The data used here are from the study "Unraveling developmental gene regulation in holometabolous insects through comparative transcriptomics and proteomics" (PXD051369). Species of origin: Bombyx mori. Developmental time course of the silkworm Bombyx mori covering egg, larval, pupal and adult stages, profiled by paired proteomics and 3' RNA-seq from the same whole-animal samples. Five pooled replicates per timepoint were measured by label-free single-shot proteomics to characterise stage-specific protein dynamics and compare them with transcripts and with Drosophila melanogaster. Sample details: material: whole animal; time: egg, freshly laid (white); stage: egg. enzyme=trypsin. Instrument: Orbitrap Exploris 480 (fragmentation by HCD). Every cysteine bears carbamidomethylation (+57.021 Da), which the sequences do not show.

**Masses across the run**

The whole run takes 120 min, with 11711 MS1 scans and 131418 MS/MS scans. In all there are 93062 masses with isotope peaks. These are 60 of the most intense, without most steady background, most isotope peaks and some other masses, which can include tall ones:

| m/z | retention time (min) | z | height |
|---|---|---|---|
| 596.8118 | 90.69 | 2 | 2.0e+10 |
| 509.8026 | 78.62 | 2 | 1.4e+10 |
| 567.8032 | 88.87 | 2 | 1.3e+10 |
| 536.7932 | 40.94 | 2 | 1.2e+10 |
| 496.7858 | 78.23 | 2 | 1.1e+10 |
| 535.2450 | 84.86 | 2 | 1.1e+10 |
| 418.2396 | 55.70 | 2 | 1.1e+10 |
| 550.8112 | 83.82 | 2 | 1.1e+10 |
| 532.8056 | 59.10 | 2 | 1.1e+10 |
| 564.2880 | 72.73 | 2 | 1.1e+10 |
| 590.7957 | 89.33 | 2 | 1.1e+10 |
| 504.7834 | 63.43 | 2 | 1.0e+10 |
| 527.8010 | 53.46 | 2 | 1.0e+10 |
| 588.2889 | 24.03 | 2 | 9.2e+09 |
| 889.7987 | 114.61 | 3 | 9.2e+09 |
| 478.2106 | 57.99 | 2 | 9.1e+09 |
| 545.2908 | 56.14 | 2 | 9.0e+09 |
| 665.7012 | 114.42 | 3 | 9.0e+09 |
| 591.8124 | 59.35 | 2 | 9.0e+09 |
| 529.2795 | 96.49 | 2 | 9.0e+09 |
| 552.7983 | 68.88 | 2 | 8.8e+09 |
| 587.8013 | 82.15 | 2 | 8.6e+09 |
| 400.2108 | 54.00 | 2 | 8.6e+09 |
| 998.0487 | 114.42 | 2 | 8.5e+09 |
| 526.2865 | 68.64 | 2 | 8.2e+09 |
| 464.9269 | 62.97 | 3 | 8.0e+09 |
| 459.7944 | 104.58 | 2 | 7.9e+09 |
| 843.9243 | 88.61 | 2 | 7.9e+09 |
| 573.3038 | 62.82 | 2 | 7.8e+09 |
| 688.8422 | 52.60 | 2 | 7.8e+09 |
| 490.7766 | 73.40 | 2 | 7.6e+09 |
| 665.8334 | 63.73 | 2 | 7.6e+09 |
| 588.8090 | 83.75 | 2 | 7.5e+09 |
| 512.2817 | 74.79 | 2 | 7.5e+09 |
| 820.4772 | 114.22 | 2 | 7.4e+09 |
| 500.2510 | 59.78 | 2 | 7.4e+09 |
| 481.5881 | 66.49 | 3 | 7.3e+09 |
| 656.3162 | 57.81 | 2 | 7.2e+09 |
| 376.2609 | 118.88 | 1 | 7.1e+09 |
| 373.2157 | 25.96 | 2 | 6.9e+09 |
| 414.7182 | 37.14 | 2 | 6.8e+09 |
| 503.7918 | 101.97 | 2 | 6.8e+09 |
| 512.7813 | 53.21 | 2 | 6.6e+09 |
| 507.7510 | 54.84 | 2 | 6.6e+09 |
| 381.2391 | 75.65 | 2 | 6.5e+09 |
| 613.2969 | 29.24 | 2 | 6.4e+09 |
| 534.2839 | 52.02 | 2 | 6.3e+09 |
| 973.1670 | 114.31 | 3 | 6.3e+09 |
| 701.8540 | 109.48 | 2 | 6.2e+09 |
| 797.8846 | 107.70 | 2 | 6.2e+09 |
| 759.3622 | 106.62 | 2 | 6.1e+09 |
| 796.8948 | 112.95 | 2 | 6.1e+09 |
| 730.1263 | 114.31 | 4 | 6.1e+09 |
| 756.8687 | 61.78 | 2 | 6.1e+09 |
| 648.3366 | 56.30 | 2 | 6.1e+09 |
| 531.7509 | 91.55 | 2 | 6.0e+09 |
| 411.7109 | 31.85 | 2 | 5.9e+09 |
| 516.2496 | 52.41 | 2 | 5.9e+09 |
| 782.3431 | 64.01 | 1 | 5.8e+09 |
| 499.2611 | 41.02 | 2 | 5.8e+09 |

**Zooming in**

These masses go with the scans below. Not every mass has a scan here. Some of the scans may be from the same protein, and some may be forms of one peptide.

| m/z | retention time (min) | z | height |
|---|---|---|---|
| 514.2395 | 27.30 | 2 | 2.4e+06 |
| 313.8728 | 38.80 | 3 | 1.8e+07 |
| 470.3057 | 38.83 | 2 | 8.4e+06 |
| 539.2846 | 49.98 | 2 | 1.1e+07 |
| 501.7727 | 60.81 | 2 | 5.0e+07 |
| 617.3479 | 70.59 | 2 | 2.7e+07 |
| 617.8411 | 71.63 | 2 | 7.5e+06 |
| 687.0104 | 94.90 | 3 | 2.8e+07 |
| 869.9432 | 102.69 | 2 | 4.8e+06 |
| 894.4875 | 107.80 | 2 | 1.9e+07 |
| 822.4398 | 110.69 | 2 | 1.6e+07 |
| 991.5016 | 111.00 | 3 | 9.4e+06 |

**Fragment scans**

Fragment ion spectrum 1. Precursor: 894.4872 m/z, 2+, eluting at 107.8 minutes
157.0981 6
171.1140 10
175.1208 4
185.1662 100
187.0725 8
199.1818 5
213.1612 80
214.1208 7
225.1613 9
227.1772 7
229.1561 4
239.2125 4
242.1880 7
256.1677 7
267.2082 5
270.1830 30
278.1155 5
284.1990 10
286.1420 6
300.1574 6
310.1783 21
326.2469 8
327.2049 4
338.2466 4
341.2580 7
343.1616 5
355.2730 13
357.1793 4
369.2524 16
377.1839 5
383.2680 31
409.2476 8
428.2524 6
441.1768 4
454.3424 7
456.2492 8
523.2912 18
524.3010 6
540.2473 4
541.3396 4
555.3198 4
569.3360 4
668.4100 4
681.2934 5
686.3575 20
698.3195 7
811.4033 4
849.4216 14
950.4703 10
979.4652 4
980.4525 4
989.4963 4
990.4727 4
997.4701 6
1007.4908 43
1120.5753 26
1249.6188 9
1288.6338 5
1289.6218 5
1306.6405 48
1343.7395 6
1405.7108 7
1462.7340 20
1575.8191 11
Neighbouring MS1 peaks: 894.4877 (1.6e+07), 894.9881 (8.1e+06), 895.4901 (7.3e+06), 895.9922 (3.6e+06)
Best hit: VILGVGELGTYYNVYK
P(correct): 0.99
Protein: deoxyribose-phosphate aldolase (A0A8R2AQK8)
Explained peaks: 310.1783 y2+, 409.2476 y3+, 523.2912 y4+, 686.3575 y5+, 849.4216 y6+, 950.4703 y7+, 1007.4908 y8+, 1120.5753 y9+, 1249.6188 y10+, 1306.6405 y11+, 1405.7108 y12+, 1462.7340 y13+, 1575.8191 y14+, 213.1612 b2+, 326.2469 b3+, 383.2680 b4+, 990.4727 y8-NH3+, 1288.6338 y11-H2O+, 1289.6218 y11-NH3+, 185.1662 a2+, 355.2730 a4+, 157.0981 internal GV, 171.1140 internal LG, 187.0725 internal GE, 199.1818 internal IL-CO, 214.1208 internal NV, 227.1772 internal IL, 270.1830 internal LGV, 278.1155 internal YN, 284.1990 internal ILG, 286.1420 internal VGE, 300.1574 internal GEL, 327.2049 internal LGVG, 343.1616 internal GVGE, 357.1793 internal GELG, 377.1839 internal YNV, 441.1768 internal YYN, 540.2473 internal YYNV

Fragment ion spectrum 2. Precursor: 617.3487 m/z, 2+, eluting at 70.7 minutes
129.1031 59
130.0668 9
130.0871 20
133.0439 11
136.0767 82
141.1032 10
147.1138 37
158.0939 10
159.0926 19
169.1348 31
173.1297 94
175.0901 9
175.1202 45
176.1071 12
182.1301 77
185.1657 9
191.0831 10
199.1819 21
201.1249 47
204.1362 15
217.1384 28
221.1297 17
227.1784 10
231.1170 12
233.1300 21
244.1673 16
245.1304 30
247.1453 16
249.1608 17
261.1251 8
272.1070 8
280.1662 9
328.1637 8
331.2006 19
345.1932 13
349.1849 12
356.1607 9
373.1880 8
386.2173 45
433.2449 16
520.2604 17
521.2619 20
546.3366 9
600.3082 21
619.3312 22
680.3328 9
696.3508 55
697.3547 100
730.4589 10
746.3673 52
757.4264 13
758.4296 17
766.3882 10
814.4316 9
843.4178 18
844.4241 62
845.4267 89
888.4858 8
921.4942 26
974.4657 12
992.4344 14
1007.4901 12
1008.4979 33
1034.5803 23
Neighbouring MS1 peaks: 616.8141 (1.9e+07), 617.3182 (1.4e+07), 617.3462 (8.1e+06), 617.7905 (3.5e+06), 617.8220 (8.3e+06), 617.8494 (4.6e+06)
Best hit: SILYNNVVSPK
P(correct): 0.99
Protein: deoxyribose-phosphate aldolase (A0A8R2AQK8)
Explained peaks: 147.1138 y1+, 244.1673 y2+, 331.2006 y3+, 757.4264 y7+, 201.1249 b2+, 129.1031 y1-H2O+, 130.0871 y1-NH3+, 173.1297 a2+, 328.1637 internal NNV, 136.0767 immonium Y

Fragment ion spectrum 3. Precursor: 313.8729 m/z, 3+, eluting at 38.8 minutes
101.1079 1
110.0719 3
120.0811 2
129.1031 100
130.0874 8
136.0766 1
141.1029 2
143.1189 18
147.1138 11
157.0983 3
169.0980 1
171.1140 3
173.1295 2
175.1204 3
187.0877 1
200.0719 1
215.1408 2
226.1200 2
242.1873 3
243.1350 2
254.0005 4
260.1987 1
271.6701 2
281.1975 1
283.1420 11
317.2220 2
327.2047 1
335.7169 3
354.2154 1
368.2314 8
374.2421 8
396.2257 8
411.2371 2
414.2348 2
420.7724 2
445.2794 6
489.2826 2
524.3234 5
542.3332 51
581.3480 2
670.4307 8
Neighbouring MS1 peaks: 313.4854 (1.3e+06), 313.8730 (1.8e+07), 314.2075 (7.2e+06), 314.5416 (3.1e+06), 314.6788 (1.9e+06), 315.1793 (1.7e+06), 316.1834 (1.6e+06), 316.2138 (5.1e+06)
Best hit: VGLKPAGGIK
P(correct): 0.99
Protein: deoxyribose-phosphate aldolase (A0A8R2AQK8)
Explained peaks: 147.1138 y1+, 260.1987 y2+, 317.2220 y3+, 374.2421 y4+, 445.2794 y5+, 542.3332 y6+, 271.6701 y6++, 670.4307 y7+, 335.7169 y7++, 420.7724 y9++, 157.0983 b2+, 130.0874 y1-NH3+, 327.2047 y7-NH3++, 129.1031 a2+, 242.1873 a3+, 141.1029 internal PA-CO, 143.1189 internal GL-CO, 169.0980 internal PA, 171.1140 internal GL, 226.1200 internal PAG, 283.1420 internal PAGG, 354.2154 internal KPAG, 396.2257 internal PAGGI, 101.1079 immonium K

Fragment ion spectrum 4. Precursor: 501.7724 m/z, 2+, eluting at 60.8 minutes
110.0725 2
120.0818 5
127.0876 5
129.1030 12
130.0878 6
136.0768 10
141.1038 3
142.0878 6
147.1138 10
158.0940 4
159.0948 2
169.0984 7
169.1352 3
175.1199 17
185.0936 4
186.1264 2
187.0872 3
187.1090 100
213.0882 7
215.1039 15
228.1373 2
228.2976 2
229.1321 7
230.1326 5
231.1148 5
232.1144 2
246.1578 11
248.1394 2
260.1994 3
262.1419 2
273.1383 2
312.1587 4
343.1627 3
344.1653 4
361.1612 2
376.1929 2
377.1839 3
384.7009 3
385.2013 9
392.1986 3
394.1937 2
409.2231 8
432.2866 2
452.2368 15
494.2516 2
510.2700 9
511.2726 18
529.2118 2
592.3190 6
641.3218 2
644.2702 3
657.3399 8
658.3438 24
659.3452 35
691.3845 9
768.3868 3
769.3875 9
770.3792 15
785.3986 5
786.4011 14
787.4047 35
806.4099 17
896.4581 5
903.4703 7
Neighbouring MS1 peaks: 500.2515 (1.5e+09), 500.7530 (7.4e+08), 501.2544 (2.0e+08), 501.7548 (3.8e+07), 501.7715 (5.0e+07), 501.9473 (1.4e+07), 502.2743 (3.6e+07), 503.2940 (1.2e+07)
Best hit: VPDVCTALK
P(correct): 0.90
Protein: deoxyribose-phosphate aldolase (A0A8R2AQK8)
Explained peaks: 147.1138 y1+, 260.1994 y2+, 432.2866 y4+, 592.3190 y5+, 691.3845 y6+, 806.4099 y7+, 903.4703 y8+, 452.2368 y8++, 312.1587 b3+, 129.1030 y1-H2O+, 130.0878 y1-NH3+, 169.1352 a2+
Probable second peptide in the scan: DVQFTYAR/2 at m/z 500.25, with 175.1199 y1+, 215.1039 b2+, 246.1578 y2+, 343.1627 b3+, 409.2231 y3+, 510.2700 y4+, 657.3399 y5+, 785.3986 y6+

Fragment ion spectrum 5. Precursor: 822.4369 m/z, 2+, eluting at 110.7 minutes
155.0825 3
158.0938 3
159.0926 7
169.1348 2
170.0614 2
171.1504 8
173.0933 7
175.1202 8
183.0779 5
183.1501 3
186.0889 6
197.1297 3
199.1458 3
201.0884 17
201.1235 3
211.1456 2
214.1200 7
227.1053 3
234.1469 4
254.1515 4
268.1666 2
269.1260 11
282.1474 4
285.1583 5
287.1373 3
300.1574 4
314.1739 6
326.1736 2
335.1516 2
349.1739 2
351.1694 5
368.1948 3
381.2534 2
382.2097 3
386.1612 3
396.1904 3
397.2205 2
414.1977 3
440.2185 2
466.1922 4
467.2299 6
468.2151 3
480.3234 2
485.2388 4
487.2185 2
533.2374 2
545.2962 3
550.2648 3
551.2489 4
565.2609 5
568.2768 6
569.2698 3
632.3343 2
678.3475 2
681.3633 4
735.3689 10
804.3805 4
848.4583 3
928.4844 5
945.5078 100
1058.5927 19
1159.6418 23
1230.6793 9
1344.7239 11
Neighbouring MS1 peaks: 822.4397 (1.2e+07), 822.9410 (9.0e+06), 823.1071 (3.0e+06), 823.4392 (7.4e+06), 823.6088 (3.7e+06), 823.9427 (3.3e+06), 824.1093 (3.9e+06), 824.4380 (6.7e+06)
Best hit: EAVNATLPIGLVMCR
P(correct): 0.99
Protein: deoxyribose-phosphate aldolase (A0A8R2AQK8)
Explained peaks: 175.1202 y1+, 335.1516 y2+, 466.1922 y3+, 565.2609 y4+, 678.3475 y5+, 735.3689 y6+, 848.4583 y7+, 945.5078 y8+, 1058.5927 y9+, 1159.6418 y10+, 1230.6793 y11+, 1344.7239 y12+, 201.0884 b2+, 300.1574 b3+, 414.1977 b4+, 485.2388 b5+, 158.0938 y1-NH3+, 928.4844 y8-NH3+, 183.0779 b2-H2O+, 282.1474 b3-H2O+, 396.1904 b4-H2O+, 467.2299 b5-H2O+, 468.2151 b5-NH3+, 568.2768 b6-H2O+, 681.3633 b7-H2O+, 173.0933 a2+, 183.1501 internal LP-CO, 186.0889 internal NA, 211.1456 internal LP, 214.1200 internal VN, 268.1666 internal PIG, 269.1260 internal NAT-H2O, 285.1583 internal AVN, 287.1373 internal NAT, 381.2534 internal LPIG, 480.3234 internal PIGLV

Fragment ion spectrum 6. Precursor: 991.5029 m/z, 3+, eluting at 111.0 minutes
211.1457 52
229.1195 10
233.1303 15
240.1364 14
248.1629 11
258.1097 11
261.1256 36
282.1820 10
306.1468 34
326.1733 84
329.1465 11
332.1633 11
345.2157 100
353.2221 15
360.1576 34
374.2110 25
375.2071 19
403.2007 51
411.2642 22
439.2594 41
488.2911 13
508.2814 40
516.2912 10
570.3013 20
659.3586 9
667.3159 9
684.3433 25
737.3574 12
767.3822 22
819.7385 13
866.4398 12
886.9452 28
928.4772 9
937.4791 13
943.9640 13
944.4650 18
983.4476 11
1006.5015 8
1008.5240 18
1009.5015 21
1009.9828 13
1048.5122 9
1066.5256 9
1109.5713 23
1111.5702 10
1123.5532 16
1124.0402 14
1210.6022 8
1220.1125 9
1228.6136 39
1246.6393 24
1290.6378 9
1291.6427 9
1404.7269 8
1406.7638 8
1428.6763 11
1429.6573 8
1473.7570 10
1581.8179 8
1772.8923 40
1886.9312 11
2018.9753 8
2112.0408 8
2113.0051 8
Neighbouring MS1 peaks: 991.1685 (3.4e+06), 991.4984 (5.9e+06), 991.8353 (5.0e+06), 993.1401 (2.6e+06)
Best hit: AAYPIPIDIMNPSDNLHTAAVCVYPTK with an M+1 precursor
P(correct): 0.99
Protein: deoxyribose-phosphate aldolase (A0A8R2AQK8)
Explained peaks: 248.1629 y2+, 345.2157 y3+, 508.2814 y4+, 767.3822 y6+, 866.4398 y7+, 937.4791 y8+, 1008.5240 y9+, 1109.5713 y10+, 1246.6393 y11+, 1473.7570 y13+, 1772.8923 y16+, 886.9452 y16++, 1886.9312 y17+, 943.9640 y17++, 1123.5532 y20++, 1228.6136 y22++, 306.1468 b3+, 403.2007 b4+, 516.2912 b5+, 2113.0051 y19-H2O+, 1220.1125 y22-NH3++, 1009.5015 b19-NH3++, 375.2071 a4+, 488.2911 a5+, 211.1457 internal PI, 229.1195 internal ID, 233.1303 internal YP-CO, 261.1256 internal YP, 326.1733 internal PID, 332.1633 internal AYP, 374.2110 internal YPI, 439.2594 internal IPID, 570.3013 internal PIDIM, 684.3433 internal PIDIMN, 944.4650 y17++ isotope

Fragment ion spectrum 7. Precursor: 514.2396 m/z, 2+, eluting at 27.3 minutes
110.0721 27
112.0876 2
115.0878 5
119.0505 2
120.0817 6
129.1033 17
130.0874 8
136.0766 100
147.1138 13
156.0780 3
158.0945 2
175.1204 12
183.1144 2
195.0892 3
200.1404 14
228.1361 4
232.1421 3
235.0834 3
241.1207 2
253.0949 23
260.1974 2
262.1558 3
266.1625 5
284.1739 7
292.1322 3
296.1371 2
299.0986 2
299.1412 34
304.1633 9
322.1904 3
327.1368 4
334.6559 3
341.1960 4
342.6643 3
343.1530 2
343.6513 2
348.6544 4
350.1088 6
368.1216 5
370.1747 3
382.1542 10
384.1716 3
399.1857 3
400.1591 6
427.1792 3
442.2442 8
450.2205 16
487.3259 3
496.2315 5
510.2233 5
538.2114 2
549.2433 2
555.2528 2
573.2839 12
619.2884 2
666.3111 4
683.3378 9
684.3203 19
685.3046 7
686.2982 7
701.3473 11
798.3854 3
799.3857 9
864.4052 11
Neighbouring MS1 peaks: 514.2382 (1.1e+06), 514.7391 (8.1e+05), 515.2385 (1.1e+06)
Best hit: YYQMTGHK
P(correct): 0.99
Protein: deoxyribose-phosphate aldolase (A0A8R2AQK8)
Explained peaks: 147.1138 y1+, 284.1739 y2+, 341.1960 y3+, 442.2442 y4+, 573.2839 y5+, 701.3473 y6+, 864.4052 y7+, 327.1368 b2+, 129.1033 y1-H2O+, 130.0874 y1-NH3+, 266.1625 y2-H2O+, 683.3378 y6-H2O+, 684.3203 y6-NH3+, 342.6643 y6-NH3++, 299.1412 a2+, 195.0892 internal GH, 292.1322 internal YQ, 296.1371 internal TGH, 427.1792 internal MTGH, 110.0721 immonium H, 136.0766 immonium Y

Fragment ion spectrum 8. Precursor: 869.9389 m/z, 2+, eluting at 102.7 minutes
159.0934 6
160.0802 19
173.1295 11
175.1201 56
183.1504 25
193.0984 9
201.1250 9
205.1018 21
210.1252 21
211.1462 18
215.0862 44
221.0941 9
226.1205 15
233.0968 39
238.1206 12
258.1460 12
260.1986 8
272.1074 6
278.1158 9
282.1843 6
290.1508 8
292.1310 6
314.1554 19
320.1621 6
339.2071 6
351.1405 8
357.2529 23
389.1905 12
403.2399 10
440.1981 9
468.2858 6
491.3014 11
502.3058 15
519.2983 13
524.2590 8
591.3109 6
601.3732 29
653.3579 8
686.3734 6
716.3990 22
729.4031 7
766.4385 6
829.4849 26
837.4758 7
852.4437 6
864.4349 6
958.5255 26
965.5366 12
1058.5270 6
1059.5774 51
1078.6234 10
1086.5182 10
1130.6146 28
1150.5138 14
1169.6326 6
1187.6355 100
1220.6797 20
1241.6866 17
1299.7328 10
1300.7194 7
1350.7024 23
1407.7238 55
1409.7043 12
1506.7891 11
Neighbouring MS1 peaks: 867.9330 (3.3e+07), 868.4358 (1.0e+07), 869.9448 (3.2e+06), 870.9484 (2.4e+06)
Best hit: MTVGYGATEIDVVIDR
P(correct): 0.99
Protein: deoxyribose-phosphate aldolase (A0A8R2AQK8)
Explained peaks: 175.1201 y1+, 290.1508 y2+, 502.3058 y4+, 601.3732 y5+, 716.3990 y6+, 829.4849 y7+, 958.5255 y8+, 1059.5774 y9+, 1130.6146 y10+, 1187.6355 y11+, 1350.7024 y12+, 1407.7238 y13+, 1506.7891 y14+, 233.0968 b2+, 389.1905 b4+, 1169.6326 y11-H2O+, 215.0862 b2-H2O+, 314.1554 b3-H2O+, 205.1018 a2+, 173.1295 internal TV-CO, 193.0984 internal GY-CO, 201.1250 internal TV, 221.0941 internal GY, 258.1460 internal TVG, 278.1158 internal GYG, 292.1310 internal YGA, 320.1621 internal VGY

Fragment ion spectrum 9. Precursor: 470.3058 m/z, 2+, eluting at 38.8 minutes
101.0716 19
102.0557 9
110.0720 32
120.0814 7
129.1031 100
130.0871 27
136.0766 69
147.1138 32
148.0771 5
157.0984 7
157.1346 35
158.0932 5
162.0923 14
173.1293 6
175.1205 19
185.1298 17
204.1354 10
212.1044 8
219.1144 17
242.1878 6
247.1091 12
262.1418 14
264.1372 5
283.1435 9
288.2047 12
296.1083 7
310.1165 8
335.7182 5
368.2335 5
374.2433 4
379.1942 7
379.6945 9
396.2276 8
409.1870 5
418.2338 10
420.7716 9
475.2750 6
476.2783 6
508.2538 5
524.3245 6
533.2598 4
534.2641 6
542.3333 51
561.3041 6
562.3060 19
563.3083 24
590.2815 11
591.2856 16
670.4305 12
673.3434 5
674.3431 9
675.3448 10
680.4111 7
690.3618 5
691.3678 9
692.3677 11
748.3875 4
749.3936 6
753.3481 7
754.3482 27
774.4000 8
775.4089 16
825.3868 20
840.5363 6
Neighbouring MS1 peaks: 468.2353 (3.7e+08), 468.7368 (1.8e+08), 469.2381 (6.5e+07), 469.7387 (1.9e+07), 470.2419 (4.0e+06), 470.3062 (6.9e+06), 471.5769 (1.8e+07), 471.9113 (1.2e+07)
Same neutral mass as scan 3, in a different charge state and at about the same time. Recurring here: that scan's b2+, y1+, y4+, y6+, y7+, y7++ and y9++.
Best hit: VGLKPAGGIK
P(correct): 0.99
Protein: deoxyribose-phosphate aldolase (A0A8R2AQK8)
Explained peaks: 147.1138 y1+, 374.2433 y4+, 542.3333 y6+, 670.4305 y7+, 335.7182 y7++, 840.5363 y9+, 420.7716 y9++, 157.0984 b2+, 680.4111 b8+, 130.0871 y1-NH3+, 129.1031 a2+, 242.1878 a3+, 283.1435 internal PAGG, 396.2276 internal PAGGI
Probable second peptide in the scan: IAYGDGVDK/2 at m/z 469.24, with 185.1298 b2+, 262.1418 y2+, 418.2338 y4+, 533.2598 y5+, 590.2815 y6+, 753.3481 y7+

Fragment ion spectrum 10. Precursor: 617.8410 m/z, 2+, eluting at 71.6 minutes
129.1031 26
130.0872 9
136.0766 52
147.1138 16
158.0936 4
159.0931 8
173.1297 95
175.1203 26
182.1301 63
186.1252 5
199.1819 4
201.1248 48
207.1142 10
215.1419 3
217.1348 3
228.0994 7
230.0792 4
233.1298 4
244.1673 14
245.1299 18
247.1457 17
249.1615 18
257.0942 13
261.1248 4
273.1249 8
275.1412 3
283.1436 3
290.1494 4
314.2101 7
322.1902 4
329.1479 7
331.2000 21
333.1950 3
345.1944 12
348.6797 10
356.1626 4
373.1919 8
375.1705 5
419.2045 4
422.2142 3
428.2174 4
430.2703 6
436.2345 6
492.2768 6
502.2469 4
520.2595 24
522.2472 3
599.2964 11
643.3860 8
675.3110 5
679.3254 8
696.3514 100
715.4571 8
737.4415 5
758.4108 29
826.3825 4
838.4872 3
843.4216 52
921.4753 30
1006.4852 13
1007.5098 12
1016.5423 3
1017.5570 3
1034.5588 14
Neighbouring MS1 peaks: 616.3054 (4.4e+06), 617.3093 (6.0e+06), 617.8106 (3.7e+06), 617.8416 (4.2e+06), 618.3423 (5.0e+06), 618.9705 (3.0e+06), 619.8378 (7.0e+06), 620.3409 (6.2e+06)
Relative to scan 2, the neutral mass is about 0.98 Da heavier. The peaks in common include that scan's b2+, y1+, y2+ and y3+. Shifted by that mass: that scan's y7+ to 758.4108.
Best hit: SILYN[Deamidated]NVVSPK
P(correct): 0.95
Protein: deoxyribose-phosphate aldolase (A0A8R2AQK8)
Explained peaks: 147.1138 y1+, 244.1673 y2+, 331.2000 y3+, 430.2703 y4+, 643.3860 y6+, 758.4108 y7+, 921.4753 y8+, 1034.5588 y9+, 201.1248 b2+, 314.2101 b3+, 129.1031 y1-H2O+, 130.0872 y1-NH3+, 1016.5423 y9-H2O+, 173.1297 a2+, 329.1479 internal N[Deamidated]NV, 428.2174 internal N[Deamidated]NVV, 136.0766 immonium Y

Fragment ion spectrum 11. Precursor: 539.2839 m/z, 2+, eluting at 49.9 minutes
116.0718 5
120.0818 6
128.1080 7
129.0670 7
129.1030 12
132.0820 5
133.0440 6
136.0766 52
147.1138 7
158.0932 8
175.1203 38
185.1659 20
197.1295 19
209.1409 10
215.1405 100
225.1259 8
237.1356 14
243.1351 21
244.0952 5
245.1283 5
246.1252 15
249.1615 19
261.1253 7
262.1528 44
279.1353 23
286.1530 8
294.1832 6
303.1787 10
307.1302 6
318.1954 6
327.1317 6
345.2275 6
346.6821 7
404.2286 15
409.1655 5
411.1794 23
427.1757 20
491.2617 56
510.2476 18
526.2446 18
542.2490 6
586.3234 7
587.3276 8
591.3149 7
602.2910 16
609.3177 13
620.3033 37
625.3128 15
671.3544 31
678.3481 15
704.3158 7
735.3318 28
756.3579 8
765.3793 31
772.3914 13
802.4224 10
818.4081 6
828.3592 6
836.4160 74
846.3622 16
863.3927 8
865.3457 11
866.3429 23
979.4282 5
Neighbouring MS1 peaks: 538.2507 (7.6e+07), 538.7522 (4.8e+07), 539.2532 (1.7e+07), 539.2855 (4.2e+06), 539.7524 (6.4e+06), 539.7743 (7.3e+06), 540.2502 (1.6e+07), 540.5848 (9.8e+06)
Best hit: unknown
Several fragments fit a peptide of similar m/z: SWHVVM[Oxidation]QDESTQR/3 at m/z 540.25, with 175.1203 y1+, 303.1787 y2+, 404.2286 y3+, 411.1794 b3+, 510.2476 b4+, 609.3177 b5+, 620.3033 y5+, 735.3318 y6+

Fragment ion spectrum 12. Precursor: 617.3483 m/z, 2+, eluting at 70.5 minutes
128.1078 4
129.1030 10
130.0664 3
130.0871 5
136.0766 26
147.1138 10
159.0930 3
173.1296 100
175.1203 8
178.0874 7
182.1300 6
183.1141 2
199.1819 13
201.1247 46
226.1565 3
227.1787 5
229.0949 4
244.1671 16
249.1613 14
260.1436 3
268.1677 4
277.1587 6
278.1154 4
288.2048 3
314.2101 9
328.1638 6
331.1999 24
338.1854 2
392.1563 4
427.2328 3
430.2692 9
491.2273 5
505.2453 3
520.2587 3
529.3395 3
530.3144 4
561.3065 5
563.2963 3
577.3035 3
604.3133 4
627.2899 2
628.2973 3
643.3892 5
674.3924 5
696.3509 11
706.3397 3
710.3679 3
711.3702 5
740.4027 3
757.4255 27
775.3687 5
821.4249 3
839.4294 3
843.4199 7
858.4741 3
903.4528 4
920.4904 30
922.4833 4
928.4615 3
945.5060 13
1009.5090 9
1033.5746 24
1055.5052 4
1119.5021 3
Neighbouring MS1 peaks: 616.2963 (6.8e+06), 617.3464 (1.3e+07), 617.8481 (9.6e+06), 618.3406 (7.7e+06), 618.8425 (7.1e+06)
The same precursor as scan 2 and at about the same time. The peaks in common include scan 2's b2+, y1+, y2+, y3+ and y7+.
Best hit: SILYNNVVSPK
P(correct): 0.99
Protein: deoxyribose-phosphate aldolase (A0A8R2AQK8)
Explained peaks: 147.1138 y1+, 244.1671 y2+, 331.1999 y3+, 430.2692 y4+, 529.3395 y5+, 757.4255 y7+, 920.4904 y8+, 1033.5746 y9+, 201.1247 b2+, 314.2101 b3+, 129.1030 y1-H2O+, 130.0871 y1-NH3+, 226.1565 y2-H2O+, 740.4027 y7-NH3+, 183.1141 b2-H2O+, 173.1296 a2+, 229.0949 internal NN, 249.1613 internal LY-CO, 277.1587 internal LY, 278.1154 internal YN, 328.1638 internal NNV, 392.1563 internal YNN, 427.2328 internal NNVV, 491.2273 internal YNNV, 505.2453 internal LYNN, 136.0766 immonium Y
Probable second peptide in the scan: ILSTM[Oxidation]LSEAVR/2 at m/z 618.34, with 175.1203 y1+, 227.1787 b2+, 561.3065 y5+, 674.3924 y6+, 821.4249 y7+, 1009.5090 y9+

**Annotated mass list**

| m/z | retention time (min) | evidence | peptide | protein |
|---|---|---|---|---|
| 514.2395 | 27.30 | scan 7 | YYQMTGHK | deoxyribose-phosphate aldolase (A0A8R2AQK8) |
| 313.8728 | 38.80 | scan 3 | VGLKPAGGIK | deoxyribose-phosphate aldolase (A0A8R2AQK8) |
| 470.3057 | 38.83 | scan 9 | VGLKPAGGIK | deoxyribose-phosphate aldolase (A0A8R2AQK8) |
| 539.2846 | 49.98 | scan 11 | unassigned | - |
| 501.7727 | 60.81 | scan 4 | VPDVCTALK | deoxyribose-phosphate aldolase (A0A8R2AQK8) |
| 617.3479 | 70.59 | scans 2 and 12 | SILYNNVVSPK | deoxyribose-phosphate aldolase (A0A8R2AQK8) |
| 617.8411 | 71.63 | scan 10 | SILYN[Deamidated]NVVSPK | deoxyribose-phosphate aldolase (A0A8R2AQK8) |
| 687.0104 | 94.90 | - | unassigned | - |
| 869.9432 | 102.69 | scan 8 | MTVGYGATEIDVVIDR | deoxyribose-phosphate aldolase (A0A8R2AQK8) |
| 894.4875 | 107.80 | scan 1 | VILGVGELGTYYNVYK | deoxyribose-phosphate aldolase (A0A8R2AQK8) |
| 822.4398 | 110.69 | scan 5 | EAVNATLPIGLVMCR | deoxyribose-phosphate aldolase (A0A8R2AQK8) |
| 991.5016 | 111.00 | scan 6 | AAYPIPIDIMNPSDNLHTAAVCVYPTK with an M+1 precursor | deoxyribose-phosphate aldolase (A0A8R2AQK8) |

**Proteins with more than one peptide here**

- Scans 1, 2, 3, 4, 5, 6, 7, 8, 9, 10 and 12: 8 peptides of deoxyribose-phosphate aldolase (A0A8R2AQK8). These scans cover residues 30-40, 74-109, 142-157, 186-201, 221-235 and 240-257 of its 307 residues.